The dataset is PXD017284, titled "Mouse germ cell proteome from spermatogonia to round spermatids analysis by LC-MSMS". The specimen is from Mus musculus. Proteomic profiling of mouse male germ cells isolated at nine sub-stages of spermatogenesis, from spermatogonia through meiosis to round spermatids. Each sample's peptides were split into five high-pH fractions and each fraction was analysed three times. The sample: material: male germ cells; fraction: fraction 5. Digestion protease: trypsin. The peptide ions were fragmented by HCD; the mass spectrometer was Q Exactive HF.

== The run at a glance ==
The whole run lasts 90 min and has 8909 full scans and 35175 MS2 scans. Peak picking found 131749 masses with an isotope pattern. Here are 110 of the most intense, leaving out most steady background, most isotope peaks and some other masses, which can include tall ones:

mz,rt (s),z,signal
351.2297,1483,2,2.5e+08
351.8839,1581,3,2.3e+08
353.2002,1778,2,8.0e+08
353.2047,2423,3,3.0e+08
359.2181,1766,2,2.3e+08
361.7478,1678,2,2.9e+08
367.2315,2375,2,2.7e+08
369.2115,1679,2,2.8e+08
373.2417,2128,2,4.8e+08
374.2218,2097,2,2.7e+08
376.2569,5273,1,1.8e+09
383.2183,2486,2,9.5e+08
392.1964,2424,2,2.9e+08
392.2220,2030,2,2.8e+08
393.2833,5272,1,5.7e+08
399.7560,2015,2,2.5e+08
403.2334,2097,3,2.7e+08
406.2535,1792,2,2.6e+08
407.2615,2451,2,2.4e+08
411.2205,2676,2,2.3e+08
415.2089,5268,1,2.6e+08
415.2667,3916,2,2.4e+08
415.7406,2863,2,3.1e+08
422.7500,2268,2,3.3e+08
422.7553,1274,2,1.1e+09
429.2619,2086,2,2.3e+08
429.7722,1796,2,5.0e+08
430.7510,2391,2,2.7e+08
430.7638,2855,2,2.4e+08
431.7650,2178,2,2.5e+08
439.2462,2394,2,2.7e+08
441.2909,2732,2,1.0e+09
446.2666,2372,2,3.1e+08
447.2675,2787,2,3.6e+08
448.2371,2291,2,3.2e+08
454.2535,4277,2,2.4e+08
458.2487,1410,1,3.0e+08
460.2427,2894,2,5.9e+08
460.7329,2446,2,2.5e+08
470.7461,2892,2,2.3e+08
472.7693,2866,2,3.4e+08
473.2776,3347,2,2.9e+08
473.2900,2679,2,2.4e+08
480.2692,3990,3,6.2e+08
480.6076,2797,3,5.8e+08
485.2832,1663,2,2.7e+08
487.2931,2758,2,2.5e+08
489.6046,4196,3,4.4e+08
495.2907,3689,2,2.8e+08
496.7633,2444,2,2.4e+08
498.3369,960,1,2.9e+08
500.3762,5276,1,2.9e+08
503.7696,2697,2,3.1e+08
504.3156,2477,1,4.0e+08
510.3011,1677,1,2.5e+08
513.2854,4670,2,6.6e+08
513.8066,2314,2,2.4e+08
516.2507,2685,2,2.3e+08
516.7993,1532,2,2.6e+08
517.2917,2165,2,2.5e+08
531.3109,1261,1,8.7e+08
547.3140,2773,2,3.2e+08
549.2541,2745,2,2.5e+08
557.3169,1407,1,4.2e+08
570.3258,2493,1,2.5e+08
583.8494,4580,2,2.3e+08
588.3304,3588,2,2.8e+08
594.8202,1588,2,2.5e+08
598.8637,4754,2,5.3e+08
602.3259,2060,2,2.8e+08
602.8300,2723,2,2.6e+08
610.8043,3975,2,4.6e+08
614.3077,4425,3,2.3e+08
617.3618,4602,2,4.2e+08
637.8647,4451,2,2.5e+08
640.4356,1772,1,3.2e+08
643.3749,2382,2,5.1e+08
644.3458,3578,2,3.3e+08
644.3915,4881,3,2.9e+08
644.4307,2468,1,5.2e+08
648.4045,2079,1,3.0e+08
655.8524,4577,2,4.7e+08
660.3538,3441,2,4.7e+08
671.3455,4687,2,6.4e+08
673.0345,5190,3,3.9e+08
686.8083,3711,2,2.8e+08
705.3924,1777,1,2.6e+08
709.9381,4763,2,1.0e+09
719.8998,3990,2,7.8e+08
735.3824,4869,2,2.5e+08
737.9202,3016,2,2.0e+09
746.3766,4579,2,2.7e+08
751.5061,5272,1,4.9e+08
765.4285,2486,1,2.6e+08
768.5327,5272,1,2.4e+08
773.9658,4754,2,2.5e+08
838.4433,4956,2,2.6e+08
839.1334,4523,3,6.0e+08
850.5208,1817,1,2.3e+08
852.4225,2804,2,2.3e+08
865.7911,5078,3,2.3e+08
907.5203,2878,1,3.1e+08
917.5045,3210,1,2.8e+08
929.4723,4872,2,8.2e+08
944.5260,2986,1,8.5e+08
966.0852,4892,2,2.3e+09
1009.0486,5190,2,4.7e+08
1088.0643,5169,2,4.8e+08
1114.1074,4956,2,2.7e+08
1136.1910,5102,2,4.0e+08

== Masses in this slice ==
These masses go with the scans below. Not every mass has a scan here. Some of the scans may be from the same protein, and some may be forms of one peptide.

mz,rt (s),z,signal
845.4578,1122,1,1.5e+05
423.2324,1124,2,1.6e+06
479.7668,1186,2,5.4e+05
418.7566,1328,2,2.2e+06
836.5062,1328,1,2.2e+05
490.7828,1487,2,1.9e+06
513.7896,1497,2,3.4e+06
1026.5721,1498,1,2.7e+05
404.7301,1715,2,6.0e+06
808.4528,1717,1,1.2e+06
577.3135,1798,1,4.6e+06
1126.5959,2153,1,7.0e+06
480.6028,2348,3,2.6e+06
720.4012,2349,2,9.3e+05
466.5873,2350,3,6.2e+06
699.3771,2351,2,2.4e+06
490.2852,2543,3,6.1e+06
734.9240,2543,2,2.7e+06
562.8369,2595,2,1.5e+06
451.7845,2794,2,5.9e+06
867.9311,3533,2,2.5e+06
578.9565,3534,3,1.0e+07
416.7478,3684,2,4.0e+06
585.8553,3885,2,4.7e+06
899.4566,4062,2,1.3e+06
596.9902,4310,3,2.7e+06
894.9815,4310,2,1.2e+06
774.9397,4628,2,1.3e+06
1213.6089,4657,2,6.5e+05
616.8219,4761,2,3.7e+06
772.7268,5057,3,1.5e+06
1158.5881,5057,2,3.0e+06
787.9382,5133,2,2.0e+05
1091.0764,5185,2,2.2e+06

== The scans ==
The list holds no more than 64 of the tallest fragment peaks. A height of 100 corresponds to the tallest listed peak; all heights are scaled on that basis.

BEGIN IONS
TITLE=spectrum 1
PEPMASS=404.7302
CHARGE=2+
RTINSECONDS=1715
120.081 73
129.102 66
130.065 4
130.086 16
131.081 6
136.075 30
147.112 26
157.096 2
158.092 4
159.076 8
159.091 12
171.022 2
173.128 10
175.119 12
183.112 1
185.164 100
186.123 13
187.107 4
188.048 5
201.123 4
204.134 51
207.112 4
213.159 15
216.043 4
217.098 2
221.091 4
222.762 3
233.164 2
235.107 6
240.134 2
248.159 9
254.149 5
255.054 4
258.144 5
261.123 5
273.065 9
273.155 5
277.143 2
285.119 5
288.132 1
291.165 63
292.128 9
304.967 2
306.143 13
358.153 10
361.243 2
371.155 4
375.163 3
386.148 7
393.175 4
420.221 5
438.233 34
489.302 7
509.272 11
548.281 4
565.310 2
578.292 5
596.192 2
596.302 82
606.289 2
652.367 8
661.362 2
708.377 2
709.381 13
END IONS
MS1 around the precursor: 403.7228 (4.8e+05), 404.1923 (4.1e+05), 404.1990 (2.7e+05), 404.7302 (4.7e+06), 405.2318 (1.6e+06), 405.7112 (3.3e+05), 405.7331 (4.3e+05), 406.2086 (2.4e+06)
Annotation: {"147.112": "y1", "204.134": "y2", "291.165": "y3", "438.233": "y4", "509.272": "y5", "596.302": "y6", "709.381": "y7", "213.159": "b2", "129.102": "y1-H2O", "130.086": "y1-NH3", "186.123": "y2-H2O", "187.107": "y2-NH3", "273.155": "y3-H2O", "420.221": "y4-H2O", "578.292": "y6-H2O", "185.164": "a2", "131.081": "int. SA-CO", "159.076": "int. SA", "173.128": "int. IS-CO", "183.112": "int. IS-H2O", "201.123": "int. IS", "207.112": "int. FS-CO", "217.098": "int. FS-H2O", "235.107": "int. FS", "288.132": "int. SAF-H2O", "292.128": "int. FSG", "306.143": "int. SAF", "393.175": "int. SAFS", "120.081": "immonium F"}
Best hit: VISAFSGK
Match probability: 99%
Alternatives: n/a

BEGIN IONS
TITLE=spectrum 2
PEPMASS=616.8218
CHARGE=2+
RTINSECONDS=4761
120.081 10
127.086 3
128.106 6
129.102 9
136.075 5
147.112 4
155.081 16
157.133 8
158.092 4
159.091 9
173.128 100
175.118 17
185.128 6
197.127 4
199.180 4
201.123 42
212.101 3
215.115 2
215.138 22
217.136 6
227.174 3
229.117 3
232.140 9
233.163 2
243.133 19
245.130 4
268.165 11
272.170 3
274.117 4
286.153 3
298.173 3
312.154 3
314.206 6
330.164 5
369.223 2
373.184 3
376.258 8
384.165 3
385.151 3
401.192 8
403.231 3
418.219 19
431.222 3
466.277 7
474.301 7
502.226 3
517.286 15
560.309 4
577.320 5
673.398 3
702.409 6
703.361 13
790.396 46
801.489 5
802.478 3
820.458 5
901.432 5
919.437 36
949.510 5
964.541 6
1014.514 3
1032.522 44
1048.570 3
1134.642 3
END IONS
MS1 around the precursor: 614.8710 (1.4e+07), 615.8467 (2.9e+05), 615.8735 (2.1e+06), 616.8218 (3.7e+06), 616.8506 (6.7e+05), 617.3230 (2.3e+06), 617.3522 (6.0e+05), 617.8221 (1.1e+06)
Annotation: {"175.118": "y1", "232.140": "y2", "418.219": "y3", "517.286": "y4", "703.361": "y5", "790.396": "y6", "919.437": "y7", "1032.522": "y8", "201.123": "b2", "314.206": "b3", "158.092": "y1-NH3", "215.115": "y2-NH3", "401.192": "y3-NH3", "901.432": "y7-H2O", "1014.514": "y8-H2O", "173.128": "a2", "199.180": "int. IL-CO", "215.138": "int. LE-CO", "227.174": "int. IL", "243.133": "int. LE", "274.117": "int. SW", "286.153": "int. WV", "312.154": "int. LES-H2O", "330.164": "int. LES", "373.184": "int. SWV", "502.226": "int. ESWV", "159.091": "immonium W"}
Best hit: SILESWVWGR
Match probability: 99%
Alternatives: n/a

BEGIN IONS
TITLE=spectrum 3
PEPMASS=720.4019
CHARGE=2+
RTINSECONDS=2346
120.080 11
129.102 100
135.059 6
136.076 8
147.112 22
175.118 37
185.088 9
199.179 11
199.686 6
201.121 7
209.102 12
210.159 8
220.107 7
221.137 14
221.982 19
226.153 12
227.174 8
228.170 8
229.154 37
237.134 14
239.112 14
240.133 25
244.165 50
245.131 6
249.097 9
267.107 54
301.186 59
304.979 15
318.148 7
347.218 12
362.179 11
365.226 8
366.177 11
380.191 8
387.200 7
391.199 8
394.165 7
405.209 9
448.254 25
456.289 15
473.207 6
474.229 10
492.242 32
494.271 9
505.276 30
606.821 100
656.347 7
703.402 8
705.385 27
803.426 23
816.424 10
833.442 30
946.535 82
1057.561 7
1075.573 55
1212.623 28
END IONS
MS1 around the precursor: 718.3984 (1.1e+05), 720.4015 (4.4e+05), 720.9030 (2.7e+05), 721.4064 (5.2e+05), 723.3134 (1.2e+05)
Annotation: {"147.112": "y1", "244.165": "y2", "301.186": "y3", "448.254": "y4", "505.276": "y5", "705.385": "y7", "833.442": "y8", "946.535": "y9", "1075.573": "y10", "1212.623": "y11", "606.821": "y11++", "656.347": "y12++", "228.170": "b2", "365.226": "b3", "494.271": "b4", "129.102": "y1-H2O", "226.153": "y2-H2O", "816.424": "y8-NH3", "1057.561": "y10-H2O", "210.159": "b2-H2O", "347.218": "b3-H2O", "201.121": "int. SL", "237.134": "int. VH", "239.112": "int. HE-CO", "249.097": "int. HE-H2O", "267.107": "int. HE", "362.179": "int. HEL-H2O", "366.177": "int. VHE", "380.191": "int. HEL", "405.209": "int. SLGF", "120.080": "immonium F"}
Best hit: KVHELQSLGFGPK
Match probability: 99%
Alternatives: n/a

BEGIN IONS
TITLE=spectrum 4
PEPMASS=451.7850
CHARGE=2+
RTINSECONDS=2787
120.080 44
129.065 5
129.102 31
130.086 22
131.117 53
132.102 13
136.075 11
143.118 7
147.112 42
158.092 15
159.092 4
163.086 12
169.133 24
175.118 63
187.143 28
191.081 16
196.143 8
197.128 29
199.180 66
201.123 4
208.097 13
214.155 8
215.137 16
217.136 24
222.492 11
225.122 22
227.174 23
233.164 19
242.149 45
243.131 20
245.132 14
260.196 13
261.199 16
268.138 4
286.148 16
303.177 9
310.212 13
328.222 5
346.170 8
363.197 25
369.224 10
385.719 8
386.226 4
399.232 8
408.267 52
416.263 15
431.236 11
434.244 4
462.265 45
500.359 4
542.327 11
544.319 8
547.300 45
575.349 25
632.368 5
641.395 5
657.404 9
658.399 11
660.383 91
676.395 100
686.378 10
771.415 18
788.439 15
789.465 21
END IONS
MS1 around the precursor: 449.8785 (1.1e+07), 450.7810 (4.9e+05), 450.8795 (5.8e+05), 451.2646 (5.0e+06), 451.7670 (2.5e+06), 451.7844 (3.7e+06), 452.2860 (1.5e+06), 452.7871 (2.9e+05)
Annotation: {"175.118": "y1", "363.197": "y3", "462.265": "y4", "575.349": "y5", "676.395": "y6", "227.174": "b2", "328.222": "b3", "158.092": "y1-NH3", "346.170": "y3-NH3", "310.212": "b3-H2O", "199.180": "a2"}
Best hit: LLTLVSTR
Match probability: 80%
Alternatives: n/a

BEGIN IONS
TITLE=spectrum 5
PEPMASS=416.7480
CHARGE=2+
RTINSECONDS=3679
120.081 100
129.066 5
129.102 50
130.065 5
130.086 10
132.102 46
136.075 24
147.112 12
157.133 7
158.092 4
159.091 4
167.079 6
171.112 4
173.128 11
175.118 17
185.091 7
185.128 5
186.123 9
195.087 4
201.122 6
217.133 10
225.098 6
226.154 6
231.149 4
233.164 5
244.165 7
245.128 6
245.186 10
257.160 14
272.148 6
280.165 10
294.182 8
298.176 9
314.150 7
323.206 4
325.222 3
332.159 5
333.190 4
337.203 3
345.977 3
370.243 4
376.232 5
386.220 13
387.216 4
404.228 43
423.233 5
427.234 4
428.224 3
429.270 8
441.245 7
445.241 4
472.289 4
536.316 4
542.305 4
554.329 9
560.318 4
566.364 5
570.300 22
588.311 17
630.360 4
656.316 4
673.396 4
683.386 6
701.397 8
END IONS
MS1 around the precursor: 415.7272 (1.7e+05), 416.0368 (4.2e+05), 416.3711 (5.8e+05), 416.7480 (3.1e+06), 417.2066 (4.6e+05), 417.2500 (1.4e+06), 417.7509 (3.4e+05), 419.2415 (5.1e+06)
Annotation: {"132.102": "y1", "245.186": "y2", "429.270": "y4", "129.066": "b2", "257.160": "b3", "404.228": "b4", "588.311": "b6", "701.397": "b7", "386.220": "b4-H2O", "570.300": "b6-H2O", "683.386": "b7-H2O", "376.232": "a4", "560.318": "a6", "167.079": "int. PS-H2O", "173.128": "int. SL-CO", "185.091": "int. PS", "186.123": "int. GK", "201.122": "int. SL", "217.133": "int. FP-CO", "245.128": "int. FP", "280.165": "int. PSL-H2O", "298.176": "int. PSL", "314.150": "int. FPS-H2O", "332.159": "int. FPS", "333.190": "int. GKF", "445.241": "int. FPSL", "120.081": "immonium F"}
Best hit: AGKFPSLL
Match probability: 95%
Alternatives: n/a

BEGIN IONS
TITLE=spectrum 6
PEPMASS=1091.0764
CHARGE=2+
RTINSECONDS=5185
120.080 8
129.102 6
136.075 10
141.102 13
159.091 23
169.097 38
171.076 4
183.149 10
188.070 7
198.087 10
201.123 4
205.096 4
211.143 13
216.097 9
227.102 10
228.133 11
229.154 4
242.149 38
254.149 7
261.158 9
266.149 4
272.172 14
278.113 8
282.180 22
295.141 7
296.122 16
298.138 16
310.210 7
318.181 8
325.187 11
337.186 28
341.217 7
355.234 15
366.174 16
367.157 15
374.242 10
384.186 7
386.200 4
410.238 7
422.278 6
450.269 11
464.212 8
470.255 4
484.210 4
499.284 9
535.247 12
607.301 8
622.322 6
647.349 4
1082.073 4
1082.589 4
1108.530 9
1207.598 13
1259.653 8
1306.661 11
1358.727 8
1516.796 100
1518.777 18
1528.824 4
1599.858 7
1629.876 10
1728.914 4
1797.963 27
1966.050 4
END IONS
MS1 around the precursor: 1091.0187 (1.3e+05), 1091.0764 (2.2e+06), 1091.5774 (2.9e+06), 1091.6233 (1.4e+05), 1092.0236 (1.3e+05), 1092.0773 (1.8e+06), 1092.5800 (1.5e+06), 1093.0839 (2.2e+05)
Annotation: {"272.172": "y2", "607.301": "y5", "1108.530": "y9", "1207.598": "y10", "1306.661": "y11", "1516.796": "y13", "1629.876": "y14", "1797.963": "y16", "1966.050": "y18", "216.097": "b2", "384.186": "b4", "198.087": "b2-H2O", "295.141": "b3-H2O", "296.122": "b3-NH3", "366.174": "b4-H2O", "367.157": "b4-NH3", "464.212": "b5-NH3", "535.247": "b6-NH3", "647.349": "b7-H2O", "1082.073": "p-H2O++", "141.102": "int. PA-CO", "169.097": "int. PA", "183.149": "int. LP-CO", "205.096": "int. GF", "211.143": "int. LP", "228.133": "int. VQ", "242.149": "int. QL", "266.149": "int. PAP", "282.180": "int. PAL", "310.210": "int. PIV", "337.186": "int. PAPA", "341.217": "int. VQL", "450.269": "int. PAPAL", "120.080": "immonium F"}
Best hit: QSPAPALPIVVQLMEMGFPR
Match probability: 90%
Alternatives: n/a

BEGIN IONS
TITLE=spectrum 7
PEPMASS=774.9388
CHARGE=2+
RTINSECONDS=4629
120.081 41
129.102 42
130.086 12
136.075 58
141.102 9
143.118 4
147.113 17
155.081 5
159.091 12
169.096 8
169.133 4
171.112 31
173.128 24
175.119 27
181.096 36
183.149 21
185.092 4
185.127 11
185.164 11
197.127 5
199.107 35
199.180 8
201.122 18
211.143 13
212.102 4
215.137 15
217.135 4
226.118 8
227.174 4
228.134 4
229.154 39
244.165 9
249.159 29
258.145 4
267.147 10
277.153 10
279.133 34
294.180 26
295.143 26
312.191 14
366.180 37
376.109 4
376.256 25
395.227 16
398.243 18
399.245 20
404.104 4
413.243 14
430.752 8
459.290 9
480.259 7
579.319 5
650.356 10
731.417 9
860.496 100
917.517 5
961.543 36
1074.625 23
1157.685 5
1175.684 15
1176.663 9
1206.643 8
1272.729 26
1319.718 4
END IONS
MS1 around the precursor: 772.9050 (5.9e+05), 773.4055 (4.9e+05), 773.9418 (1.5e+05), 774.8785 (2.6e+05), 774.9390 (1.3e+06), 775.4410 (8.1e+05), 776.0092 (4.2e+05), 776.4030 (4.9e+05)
Annotation: {"175.119": "y1", "480.259": "y4", "579.319": "y5", "650.356": "y6", "860.496": "y8", "430.752": "y8++", "961.543": "y9", "1074.625": "y10", "1175.684": "y11", "1272.729": "y12", "277.153": "b2", "249.159": "a2", "294.180": "int. PTL-H2O", "312.191": "int. PTL", "136.075": "immonium Y"}
Best hit: LYPTLTPLAVAYAR
Match probability: 99%
Alternatives: n/a

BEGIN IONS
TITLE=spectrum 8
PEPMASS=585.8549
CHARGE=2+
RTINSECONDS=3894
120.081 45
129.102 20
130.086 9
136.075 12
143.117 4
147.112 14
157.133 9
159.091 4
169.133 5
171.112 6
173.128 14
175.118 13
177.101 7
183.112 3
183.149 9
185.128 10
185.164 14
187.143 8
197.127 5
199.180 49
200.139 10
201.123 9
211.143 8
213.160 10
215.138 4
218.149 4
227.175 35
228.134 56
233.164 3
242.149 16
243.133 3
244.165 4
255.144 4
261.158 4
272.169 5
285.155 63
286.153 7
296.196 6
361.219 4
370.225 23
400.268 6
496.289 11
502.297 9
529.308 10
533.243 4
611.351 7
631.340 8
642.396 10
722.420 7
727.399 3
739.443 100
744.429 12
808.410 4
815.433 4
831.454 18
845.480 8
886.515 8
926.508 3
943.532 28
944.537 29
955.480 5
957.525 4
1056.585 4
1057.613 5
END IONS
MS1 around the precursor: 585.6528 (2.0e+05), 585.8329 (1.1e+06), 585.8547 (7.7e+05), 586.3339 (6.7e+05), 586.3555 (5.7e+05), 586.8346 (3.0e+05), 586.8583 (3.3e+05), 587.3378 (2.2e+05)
Annotation: {"147.112": "y1", "218.149": "y2", "502.297": "y5", "631.340": "y6", "744.429": "y7", "831.454": "y8", "944.537": "y9", "1057.613": "y10", "227.175": "b2", "129.102": "y1-H2O", "130.086": "y1-NH3", "200.139": "y2-H2O", "201.123": "y2-NH3", "727.399": "y7-NH3", "199.180": "a2", "285.155": "int. GNL"}
Best hit: ILLSLEGNLAK
Match probability: 99%
Alternatives: n/a

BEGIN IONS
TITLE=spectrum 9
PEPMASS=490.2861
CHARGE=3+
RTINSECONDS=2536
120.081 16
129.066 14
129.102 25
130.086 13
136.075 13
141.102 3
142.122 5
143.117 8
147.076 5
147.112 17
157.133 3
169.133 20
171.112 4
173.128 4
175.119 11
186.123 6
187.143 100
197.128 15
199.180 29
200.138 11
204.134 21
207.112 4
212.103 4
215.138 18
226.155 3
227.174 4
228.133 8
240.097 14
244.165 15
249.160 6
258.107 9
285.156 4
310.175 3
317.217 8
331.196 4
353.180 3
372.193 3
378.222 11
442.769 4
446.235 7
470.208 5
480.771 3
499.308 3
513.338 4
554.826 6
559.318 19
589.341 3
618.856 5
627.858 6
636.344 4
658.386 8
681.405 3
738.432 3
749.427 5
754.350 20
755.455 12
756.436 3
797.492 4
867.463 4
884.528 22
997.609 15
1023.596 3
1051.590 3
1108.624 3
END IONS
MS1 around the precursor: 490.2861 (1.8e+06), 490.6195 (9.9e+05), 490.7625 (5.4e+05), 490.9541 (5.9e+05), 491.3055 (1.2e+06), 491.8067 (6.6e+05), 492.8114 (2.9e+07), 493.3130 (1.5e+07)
Annotation: {"147.112": "y1", "204.134": "y2", "317.217": "y3", "513.338": "y5", "797.492": "y7", "884.528": "y8", "442.769": "y8++", "997.609": "y9", "499.308": "y9++", "627.858": "y11++", "215.138": "b2", "129.102": "y1-H2O", "130.086": "y1-NH3", "186.123": "y2-H2O", "554.826": "y10-NH3++", "618.856": "y11-H2O++", "197.128": "b2-H2O", "187.143": "a2", "143.117": "int. LG-CO", "171.112": "int. LG", "240.097": "int. EQ-H2O", "258.107": "int. EQ"}
Best hit: TLEQLSQRPVLGK
Match probability: 99%
Alternatives: n/a

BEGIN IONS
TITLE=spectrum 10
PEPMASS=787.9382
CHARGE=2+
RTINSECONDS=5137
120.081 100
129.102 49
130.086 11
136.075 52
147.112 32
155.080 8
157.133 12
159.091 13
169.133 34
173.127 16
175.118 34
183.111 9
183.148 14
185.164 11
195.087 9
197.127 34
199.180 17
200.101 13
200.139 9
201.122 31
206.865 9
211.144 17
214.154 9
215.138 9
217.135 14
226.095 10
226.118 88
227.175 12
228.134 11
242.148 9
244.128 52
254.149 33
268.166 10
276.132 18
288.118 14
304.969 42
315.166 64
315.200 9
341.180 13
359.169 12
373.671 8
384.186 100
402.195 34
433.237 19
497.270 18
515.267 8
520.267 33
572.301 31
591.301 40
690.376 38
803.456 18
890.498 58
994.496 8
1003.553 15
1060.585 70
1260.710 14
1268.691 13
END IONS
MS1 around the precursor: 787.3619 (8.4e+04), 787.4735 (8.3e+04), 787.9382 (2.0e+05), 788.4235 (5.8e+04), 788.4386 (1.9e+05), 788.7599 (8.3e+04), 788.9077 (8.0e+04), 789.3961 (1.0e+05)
Annotation: {"147.112": "y1", "433.237": "y5", "520.267": "y6", "591.301": "y7", "690.376": "y8", "803.456": "y9", "890.498": "y10", "1060.585": "y12", "1260.710": "y14", "244.128": "b2", "315.166": "b3", "402.195": "b4", "572.301": "b6", "129.102": "y1-H2O", "130.086": "y1-NH3", "200.139": "y2-H2O", "201.122": "y2-NH3", "226.118": "b2-H2O", "384.186": "b4-H2O", "497.270": "b5-H2O"}
Best hit: (+43.01)-SLASLGLSLVASGGTAK
Match probability: 90%
Alternatives: n/a

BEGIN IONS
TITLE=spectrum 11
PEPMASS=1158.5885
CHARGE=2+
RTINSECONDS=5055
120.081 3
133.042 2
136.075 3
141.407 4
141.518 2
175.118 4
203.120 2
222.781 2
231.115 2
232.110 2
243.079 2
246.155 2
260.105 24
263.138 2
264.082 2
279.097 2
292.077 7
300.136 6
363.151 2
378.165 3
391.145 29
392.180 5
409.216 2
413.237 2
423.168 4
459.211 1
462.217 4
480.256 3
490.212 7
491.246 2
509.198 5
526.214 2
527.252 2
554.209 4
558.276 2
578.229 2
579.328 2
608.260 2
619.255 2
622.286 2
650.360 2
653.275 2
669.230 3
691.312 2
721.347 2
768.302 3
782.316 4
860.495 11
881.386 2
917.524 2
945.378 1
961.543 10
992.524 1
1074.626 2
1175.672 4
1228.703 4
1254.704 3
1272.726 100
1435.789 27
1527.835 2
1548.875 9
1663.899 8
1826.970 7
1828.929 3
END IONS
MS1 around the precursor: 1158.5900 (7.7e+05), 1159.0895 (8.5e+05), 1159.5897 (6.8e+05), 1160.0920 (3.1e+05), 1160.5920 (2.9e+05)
Against scan 7, this peptide measures about 767.30 Da heavier. Shared peaks include that scan's y4, y5, y6, y8, y9, y10, y11 and y12.
Annotation: {"175.118": "y1", "246.155": "y2", "409.216": "y3", "480.256": "y4", "579.328": "y5", "650.360": "y6", "860.495": "y8", "961.543": "y9", "1074.626": "y10", "1175.672": "y11", "1272.726": "y12", "1435.789": "y13", "1548.875": "y14", "1663.899": "y15", "1826.970": "y16", "260.105": "b2", "391.145": "b3", "490.212": "b4", "653.275": "b5", "768.302": "b6", "881.386": "b7", "232.110": "a2", "363.151": "a3", "462.217": "a4", "203.120": "int. MV-CO", "231.115": "int. MV", "263.138": "int. VY", "264.082": "int. C(+57.02)M-CO", "279.097": "int. YD", "292.077": "int. C(+57.02)M", "378.165": "int. VYD", "392.180": "int. YDL", "413.237": "int. PTLT", "491.246": "int. VYDL", "554.209": "int. C(+57.02)MVY", "133.042": "immonium C(cam)", "136.075": "immonium Y"}
Best hit: VC(+57.02)MVYDLYPTLTPLAVAYAR
Match probability: 99%
Alternatives: n/a

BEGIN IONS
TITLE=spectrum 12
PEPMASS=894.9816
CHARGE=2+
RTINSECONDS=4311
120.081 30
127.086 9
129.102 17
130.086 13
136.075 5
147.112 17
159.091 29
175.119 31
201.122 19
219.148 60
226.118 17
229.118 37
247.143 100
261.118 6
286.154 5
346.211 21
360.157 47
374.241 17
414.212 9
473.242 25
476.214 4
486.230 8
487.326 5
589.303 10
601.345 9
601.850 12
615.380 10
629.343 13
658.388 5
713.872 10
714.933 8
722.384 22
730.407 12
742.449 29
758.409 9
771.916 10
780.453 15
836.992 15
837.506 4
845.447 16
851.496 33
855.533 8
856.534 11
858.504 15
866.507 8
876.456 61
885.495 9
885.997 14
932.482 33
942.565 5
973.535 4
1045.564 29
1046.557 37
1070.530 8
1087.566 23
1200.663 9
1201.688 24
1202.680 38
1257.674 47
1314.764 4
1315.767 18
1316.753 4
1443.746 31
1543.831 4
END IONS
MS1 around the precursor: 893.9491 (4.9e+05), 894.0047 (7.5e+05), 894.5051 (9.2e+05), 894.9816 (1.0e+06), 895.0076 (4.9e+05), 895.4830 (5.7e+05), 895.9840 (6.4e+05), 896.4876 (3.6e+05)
Annotation: {"147.112": "y1", "374.241": "y4", "487.326": "y5", "615.380": "y6", "730.407": "y7", "858.504": "y8", "973.535": "y9", "1087.566": "y10", "1200.663": "y11", "1257.674": "y12", "629.343": "y12++", "1443.746": "y13", "722.384": "y13++", "771.916": "y14++", "845.447": "y15++", "247.143": "b2", "346.211": "b3", "589.303": "b5", "129.102": "y1-H2O", "130.086": "y1-NH3", "1070.530": "y10-NH3", "713.872": "y13-NH3++", "219.148": "a2", "286.154": "int. VW", "120.081": "immonium F", "159.091": "immonium W"}
Best hit: VFVWGLNDKDQLGGLK
Match probability: 99%
Alternatives: n/a

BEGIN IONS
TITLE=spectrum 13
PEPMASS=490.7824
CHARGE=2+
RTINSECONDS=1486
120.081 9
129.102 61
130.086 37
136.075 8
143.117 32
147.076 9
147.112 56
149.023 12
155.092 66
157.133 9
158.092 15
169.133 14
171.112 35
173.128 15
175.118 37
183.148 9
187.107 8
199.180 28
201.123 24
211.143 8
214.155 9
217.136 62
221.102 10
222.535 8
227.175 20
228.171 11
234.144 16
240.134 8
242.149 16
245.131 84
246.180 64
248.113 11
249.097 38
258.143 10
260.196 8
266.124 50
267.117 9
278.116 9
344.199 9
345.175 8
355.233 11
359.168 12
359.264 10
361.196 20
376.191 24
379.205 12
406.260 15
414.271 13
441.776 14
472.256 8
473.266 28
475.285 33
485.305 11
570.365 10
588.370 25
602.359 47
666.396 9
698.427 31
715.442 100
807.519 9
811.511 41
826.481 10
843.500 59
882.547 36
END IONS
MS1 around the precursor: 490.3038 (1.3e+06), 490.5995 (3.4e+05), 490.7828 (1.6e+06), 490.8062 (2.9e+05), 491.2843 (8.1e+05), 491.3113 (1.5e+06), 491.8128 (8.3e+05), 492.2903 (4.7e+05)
Annotation: {"175.118": "y1", "376.191": "y4", "602.359": "y6", "715.442": "y7", "843.500": "y8", "266.124": "b2", "379.205": "b3", "158.092": "y1-NH3", "359.168": "y4-NH3", "826.481": "y8-NH3", "248.113": "b2-H2O", "249.097": "b2-NH3", "361.196": "b3-H2O", "240.134": "int. ISG-H2O", "258.143": "int. ISG", "355.233": "int. QLL"}
Best hit: HQLLISGGR
Match probability: 99%
Alternatives: n/a

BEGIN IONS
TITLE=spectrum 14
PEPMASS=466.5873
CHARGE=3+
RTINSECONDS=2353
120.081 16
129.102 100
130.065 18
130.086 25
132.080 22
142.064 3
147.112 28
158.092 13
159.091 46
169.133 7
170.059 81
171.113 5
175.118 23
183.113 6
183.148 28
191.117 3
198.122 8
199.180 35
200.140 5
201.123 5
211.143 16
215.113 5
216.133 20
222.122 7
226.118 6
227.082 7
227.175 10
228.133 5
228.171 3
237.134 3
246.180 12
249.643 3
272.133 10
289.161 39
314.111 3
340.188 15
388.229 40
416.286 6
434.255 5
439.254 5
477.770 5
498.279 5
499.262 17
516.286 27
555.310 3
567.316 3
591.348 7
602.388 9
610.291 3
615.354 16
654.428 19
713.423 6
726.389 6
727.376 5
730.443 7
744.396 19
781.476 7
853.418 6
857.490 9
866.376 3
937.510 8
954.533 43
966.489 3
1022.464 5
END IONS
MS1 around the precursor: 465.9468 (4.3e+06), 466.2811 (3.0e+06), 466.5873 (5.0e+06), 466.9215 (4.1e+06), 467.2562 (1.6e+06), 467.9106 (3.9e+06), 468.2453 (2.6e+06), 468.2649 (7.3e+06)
Annotation: {"147.112": "y1", "246.180": "y2", "416.286": "y4", "602.388": "y6", "730.443": "y7", "434.255": "y8++", "129.102": "y1-H2O", "130.086": "y1-NH3", "228.171": "y2-H2O", "713.423": "y7-NH3", "866.376": "b8-NH3", "1022.464": "b10-NH3", "159.091": "immonium W"}
Best hit: WGSVTHQSVGLVK
Match probability: 99%
Alternatives: n/a
Likely co-fragmented peptide: ILSKPIEVQVGGR/3 at m/z 465.95, with y1 175.118, b2 227.175, y3 289.161, y4 388.229, y5 516.286, y6 615.354, y7 744.396, b7 781.476, y9 954.533

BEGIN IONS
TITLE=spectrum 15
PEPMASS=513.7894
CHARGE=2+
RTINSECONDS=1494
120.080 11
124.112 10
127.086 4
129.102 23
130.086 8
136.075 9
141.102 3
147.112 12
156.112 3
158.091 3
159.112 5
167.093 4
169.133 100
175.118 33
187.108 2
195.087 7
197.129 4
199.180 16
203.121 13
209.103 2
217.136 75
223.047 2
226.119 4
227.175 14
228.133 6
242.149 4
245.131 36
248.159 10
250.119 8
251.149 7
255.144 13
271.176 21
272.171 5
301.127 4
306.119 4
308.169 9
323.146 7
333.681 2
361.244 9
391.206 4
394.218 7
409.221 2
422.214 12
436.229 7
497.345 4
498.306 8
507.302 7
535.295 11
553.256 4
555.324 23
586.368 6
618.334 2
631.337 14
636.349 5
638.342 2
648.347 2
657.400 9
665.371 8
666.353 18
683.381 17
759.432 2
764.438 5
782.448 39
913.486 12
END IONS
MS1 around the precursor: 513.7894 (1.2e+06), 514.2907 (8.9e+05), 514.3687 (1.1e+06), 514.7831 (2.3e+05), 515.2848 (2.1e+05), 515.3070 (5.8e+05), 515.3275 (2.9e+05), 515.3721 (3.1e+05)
Annotation: {"147.112": "y1", "248.159": "y2", "361.244": "y3", "498.306": "y4", "555.324": "y5", "683.381": "y6", "782.448": "y7", "913.486": "y8", "245.131": "b2", "129.102": "y1-H2O", "130.086": "y1-NH3", "665.371": "y6-H2O", "666.353": "y6-NH3", "333.681": "y6-NH3++", "764.438": "y7-H2O", "217.136": "a2", "308.169": "int. GHL", "323.146": "int. QGH", "409.221": "int. GHLT", "422.214": "int. VQGH", "436.229": "int. QGHL"}
Best hit: LMVQGHLTK
Match probability: 99%
Alternatives: n/a

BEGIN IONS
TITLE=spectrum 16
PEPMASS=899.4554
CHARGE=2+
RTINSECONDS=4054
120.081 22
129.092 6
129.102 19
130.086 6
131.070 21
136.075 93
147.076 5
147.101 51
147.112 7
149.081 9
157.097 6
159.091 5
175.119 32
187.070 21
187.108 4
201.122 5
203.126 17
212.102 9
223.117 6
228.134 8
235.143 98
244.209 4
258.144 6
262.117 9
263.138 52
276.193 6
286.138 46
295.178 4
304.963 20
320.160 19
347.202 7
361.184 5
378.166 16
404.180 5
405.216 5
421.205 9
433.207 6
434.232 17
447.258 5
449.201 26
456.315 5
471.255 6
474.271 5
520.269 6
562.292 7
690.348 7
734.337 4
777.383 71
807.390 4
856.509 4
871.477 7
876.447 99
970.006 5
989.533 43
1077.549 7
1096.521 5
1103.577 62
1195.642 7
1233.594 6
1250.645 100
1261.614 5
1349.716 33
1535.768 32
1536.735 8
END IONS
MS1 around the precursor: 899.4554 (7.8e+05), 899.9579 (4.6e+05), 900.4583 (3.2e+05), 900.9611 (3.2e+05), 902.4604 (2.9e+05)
Annotation: {"175.119": "y1", "347.202": "y3", "434.232": "y4", "562.292": "y5", "690.348": "y6", "777.383": "y7", "876.447": "y8", "989.533": "y9", "1103.577": "y10", "1250.645": "y11", "1349.716": "y12", "1535.768": "y14", "263.138": "b2", "320.160": "b3", "449.201": "b4", "235.143": "a2", "421.205": "a4", "129.102": "int. VG-CO", "157.097": "int. VG", "187.070": "int. GE", "187.108": "int. VS", "228.134": "int. NI", "262.117": "int. FN", "286.138": "int. VGE", "361.184": "int. VFN", "433.207": "int. GEVF", "474.271": "int. VFNI", "120.081": "immonium F", "136.075": "immonium Y"}
Best hit: YVGEVFNIVSQQSTAR
Match probability: 99%
Alternatives: n/a

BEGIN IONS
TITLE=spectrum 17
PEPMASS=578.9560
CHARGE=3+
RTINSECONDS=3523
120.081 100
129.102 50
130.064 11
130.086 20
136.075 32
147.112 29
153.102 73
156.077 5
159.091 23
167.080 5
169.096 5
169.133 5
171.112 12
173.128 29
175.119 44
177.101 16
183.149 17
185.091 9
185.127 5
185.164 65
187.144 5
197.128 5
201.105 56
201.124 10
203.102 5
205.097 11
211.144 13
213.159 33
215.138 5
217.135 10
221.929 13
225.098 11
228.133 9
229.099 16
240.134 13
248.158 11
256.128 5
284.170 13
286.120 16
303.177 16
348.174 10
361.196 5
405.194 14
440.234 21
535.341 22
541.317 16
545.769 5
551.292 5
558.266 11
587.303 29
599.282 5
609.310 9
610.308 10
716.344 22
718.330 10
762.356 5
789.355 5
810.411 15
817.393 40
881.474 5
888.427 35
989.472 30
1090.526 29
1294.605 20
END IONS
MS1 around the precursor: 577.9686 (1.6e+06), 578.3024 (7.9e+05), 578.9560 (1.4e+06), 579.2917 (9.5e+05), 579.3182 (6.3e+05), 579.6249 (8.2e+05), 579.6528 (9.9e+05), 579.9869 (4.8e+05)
Annotation: {"175.119": "y1", "303.177": "y2", "440.234": "y3", "587.303": "y4", "716.344": "y5", "817.393": "y6", "888.427": "y7", "989.472": "y8", "1090.526": "y9", "545.769": "y9++", "1294.605": "y11", "213.159": "b2", "185.164": "a2", "169.133": "int. VP-CO", "177.101": "int. GF-CO", "185.091": "int. TT-H2O", "197.128": "int. VP", "201.105": "int. PM-CO", "203.102": "int. TT", "205.097": "int. GF", "229.099": "int. PM", "286.120": "int. PMG", "120.081": "immonium F"}
Best hit: LVPMGFTTATEFHQR
Match probability: 99%
Alternatives: n/a

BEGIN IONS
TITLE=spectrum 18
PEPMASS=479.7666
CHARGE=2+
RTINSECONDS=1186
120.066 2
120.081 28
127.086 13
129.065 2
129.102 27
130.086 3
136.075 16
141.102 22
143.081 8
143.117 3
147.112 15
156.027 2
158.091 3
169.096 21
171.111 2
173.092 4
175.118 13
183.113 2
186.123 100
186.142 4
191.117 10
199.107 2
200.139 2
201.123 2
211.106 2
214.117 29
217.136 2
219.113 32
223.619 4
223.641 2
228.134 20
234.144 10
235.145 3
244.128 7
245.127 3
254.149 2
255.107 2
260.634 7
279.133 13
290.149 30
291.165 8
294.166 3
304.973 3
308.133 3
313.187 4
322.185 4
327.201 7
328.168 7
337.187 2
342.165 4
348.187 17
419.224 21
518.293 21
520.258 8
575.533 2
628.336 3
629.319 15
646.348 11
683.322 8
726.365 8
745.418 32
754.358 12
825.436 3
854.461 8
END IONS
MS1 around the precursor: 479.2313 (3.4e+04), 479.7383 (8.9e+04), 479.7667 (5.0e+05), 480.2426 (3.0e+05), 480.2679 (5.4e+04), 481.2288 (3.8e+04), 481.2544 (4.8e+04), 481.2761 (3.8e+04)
Annotation: {"147.112": "y1", "234.144": "y2", "291.165": "y3", "348.187": "y4", "419.224": "y5", "518.293": "y6", "646.348": "y7", "745.418": "y8", "214.117": "b2", "313.187": "b3", "129.102": "y1-H2O", "130.086": "y1-NH3", "628.336": "y7-H2O", "629.319": "y7-NH3", "186.123": "a2", "129.065": "int. AG", "143.117": "int. VA-CO", "171.111": "int. VA", "200.139": "int. VQ-CO", "228.134": "int. VQ", "327.201": "int. VVQ", "235.145": "y2 13C"}
Best hit: NVVQVAGGSK
Match probability: 99%
Alternatives: n/a

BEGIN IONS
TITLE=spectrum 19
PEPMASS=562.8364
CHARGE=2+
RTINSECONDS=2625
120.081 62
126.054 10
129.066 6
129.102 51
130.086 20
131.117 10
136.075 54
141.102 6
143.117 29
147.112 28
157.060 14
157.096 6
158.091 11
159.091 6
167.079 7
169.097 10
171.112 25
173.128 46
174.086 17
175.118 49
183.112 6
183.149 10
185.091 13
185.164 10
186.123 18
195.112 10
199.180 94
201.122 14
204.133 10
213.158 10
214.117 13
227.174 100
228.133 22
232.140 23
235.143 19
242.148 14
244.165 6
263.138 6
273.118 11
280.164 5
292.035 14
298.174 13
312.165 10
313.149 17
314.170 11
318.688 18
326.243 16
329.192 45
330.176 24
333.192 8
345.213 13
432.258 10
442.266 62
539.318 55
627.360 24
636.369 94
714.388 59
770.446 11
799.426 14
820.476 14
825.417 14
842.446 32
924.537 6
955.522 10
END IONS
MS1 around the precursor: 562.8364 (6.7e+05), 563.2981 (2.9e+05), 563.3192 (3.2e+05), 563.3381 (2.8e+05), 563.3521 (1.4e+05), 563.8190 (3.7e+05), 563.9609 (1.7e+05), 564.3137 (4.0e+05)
Annotation: {"147.112": "y1", "345.213": "y3", "442.266": "y4", "539.318": "y5", "636.369": "y6", "318.688": "y6++", "799.426": "y7", "227.174": "b2", "326.243": "b3", "129.102": "y1-H2O", "130.086": "y1-NH3", "199.180": "a2", "136.075": "immonium Y"}
Best hit: LIVYPPPPTK
Match probability: 99%
Alternatives: n/a

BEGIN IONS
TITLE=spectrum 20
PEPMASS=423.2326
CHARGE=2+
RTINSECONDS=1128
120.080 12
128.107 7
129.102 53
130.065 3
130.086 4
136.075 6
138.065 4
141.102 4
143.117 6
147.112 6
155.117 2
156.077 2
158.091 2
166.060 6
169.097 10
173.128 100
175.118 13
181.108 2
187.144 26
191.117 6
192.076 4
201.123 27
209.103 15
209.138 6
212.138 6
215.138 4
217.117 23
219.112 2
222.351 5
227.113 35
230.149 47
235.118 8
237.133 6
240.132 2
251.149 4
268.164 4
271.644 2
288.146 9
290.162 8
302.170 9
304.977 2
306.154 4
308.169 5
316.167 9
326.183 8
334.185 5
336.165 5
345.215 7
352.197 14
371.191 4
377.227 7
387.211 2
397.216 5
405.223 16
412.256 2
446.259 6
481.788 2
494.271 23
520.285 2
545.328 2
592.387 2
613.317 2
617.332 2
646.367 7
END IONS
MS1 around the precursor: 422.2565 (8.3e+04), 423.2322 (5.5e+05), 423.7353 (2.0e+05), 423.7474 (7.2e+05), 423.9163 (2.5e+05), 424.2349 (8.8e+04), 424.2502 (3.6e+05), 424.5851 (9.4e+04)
Annotation: {"227.113": "y2", "326.183": "y3", "397.216": "y4", "494.271": "y5", "316.167": "y6++", "215.138": "b2", "352.197": "b3", "520.285": "b5", "209.103": "y2-H2O", "308.169": "y3-H2O", "334.185": "b3-H2O", "187.144": "a2", "268.164": "int. PAV", "306.154": "int. HPA", "405.223": "int. HPAV"}
Best hit: TLHPAVHA
Match probability: 99%
Alternatives: n/a

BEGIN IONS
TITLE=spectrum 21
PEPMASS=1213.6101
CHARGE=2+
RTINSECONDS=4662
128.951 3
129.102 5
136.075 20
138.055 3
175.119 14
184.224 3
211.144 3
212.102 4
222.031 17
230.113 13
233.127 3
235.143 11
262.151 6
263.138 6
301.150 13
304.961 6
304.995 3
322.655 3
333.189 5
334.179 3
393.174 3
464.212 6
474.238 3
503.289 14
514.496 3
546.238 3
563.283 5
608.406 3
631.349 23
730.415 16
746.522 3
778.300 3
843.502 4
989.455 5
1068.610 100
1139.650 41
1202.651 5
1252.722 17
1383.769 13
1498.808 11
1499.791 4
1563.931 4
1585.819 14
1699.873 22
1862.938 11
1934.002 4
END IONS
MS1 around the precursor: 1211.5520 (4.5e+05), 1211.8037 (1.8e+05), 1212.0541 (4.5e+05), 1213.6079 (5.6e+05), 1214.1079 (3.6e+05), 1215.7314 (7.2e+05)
Annotation: {"175.119": "y1", "262.151": "y2", "333.189": "y3", "503.289": "y5", "631.349": "y6", "730.415": "y7", "843.502": "y8", "1068.610": "y10", "1139.650": "y11", "1252.722": "y12", "1383.769": "y13", "1498.808": "y14", "1585.819": "y15", "1699.873": "y16", "1862.938": "y17", "1934.002": "y18", "263.138": "b2", "563.283": "b5", "474.238": "b4-H2O", "235.143": "a2", "212.102": "int. TQ-H2O", "230.113": "int. TQ", "301.150": "int. TQA", "393.174": "int. YTQ", "464.212": "int. YTQA", "136.075": "immonium Y"}
Best hit: VYTQAYNSDMLAPQLVQGLASR picked at isotope +1
Match probability: 99%
Alternatives: n/a

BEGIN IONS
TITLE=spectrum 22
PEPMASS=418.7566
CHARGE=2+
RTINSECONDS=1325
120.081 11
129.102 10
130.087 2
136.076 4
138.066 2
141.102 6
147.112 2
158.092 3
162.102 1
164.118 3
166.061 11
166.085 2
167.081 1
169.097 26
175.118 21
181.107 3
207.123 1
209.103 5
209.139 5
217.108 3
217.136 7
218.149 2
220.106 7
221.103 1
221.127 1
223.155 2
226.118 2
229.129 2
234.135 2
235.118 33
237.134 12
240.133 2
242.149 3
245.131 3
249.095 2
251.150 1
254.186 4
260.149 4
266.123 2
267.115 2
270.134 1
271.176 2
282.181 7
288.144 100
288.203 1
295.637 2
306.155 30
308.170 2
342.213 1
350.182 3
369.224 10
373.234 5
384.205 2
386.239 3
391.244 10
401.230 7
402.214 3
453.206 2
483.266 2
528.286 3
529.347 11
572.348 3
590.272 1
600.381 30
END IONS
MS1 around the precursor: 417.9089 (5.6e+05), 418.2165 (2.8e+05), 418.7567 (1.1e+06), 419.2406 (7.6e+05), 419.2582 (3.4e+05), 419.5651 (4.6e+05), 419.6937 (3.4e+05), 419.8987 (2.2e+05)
Annotation: {"175.118": "y1", "529.347": "y5", "600.381": "y6", "369.224": "y7++", "237.134": "b2", "308.170": "b3", "158.092": "y1-NH3", "229.129": "y2-NH3", "342.213": "y3-NH3", "209.139": "a2", "242.149": "int. AGI", "266.123": "int. HAG"}
Best hit: VHAGILAR
Match probability: 95%
Alternatives: n/a

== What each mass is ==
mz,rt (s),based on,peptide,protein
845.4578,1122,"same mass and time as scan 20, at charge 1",TLHPAVHA,Atic
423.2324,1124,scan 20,TLHPAVHA,Atic
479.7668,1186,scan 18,NVVQVAGGSK,Herc2
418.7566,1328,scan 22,VHAGILAR,Atic
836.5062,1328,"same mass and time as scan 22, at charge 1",VHAGILAR,Atic
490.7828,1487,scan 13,HQLLISGGR,Dmxl1
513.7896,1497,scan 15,LMVQGHLTK,Slmap
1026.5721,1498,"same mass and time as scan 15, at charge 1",LMVQGHLTK,Slmap
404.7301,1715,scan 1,VISAFSGK,Herc2
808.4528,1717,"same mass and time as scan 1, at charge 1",VISAFSGK,Herc2
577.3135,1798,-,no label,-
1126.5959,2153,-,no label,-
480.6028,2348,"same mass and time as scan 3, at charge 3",KVHELQSLGFGPK,Rnf31
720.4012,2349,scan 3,KVHELQSLGFGPK,Rnf31
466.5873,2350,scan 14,WGSVTHQSVGLVK,Herc2
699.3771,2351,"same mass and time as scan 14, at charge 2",WGSVTHQSVGLVK,Herc2
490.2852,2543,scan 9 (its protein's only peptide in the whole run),TLEQLSQRPVLGK,Donson (rests on one peptide)
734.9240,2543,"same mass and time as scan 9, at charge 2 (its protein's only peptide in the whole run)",TLEQLSQRPVLGK,Donson (rests on one peptide)
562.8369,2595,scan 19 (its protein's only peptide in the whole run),LIVYPPPPTK,Senp7 (rests on one peptide)
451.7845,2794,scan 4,LLTLVSTR (uncertain),"Baz1a, if the peptide is right"
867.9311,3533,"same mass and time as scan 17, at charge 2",LVPMGFTTATEFHQR,Rad51
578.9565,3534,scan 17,LVPMGFTTATEFHQR,Rad51
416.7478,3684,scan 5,AGKFPSLL,Rpl10a
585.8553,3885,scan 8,ILLSLEGNLAK,Herc2
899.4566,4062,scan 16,YVGEVFNIVSQQSTAR,Dmxl1
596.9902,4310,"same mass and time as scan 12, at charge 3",VFVWGLNDKDQLGGLK,Herc2
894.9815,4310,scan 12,VFVWGLNDKDQLGGLK,Herc2
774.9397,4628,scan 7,LYPTLTPLAVAYAR,Atic
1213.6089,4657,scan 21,VYTQAYNSDMLAPQLVQGLASR picked at isotope +1,Herc2
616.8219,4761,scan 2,SILESWVWGR,Herc2
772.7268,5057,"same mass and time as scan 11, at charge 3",VC(+57.02)MVYDLYPTLTPLAVAYAR,Atic
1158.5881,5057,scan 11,VC(+57.02)MVYDLYPTLTPLAVAYAR,Atic
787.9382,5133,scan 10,(+43.01)-SLASLGLSLVASGGTAK,Atic
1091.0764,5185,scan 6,QSPAPALPIVVQLMEMGFPR,Herc2

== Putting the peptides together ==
- Scans 1, 2, 6, 8, 12, 14, 18 and 21: 8 peptides of E3 ubiquitin-protein ligase HERC2 (Herc2, Q4U2R1). These scans cover residues 97-106, 473-494, 541-548, 2454-2473, 2659-2671, 2962-2977, 2994-3003 and 3384-3394 of its 4836 residues.
- Scans 7, 10, 11, 20 and 22: 5 peptides of Bifunctional purine biosynthesis protein ATIC (Atic, Q9CWJ9). These scans cover residues 23-39, 67-79 and 286-305 of its 592 residues.
- Scans 13 and 16: 2 peptides of DmX-like protein 1 (Dmxl1, Q6PNC0). These scans cover residues 792-807 and 2884-2892 of its 3013 residues.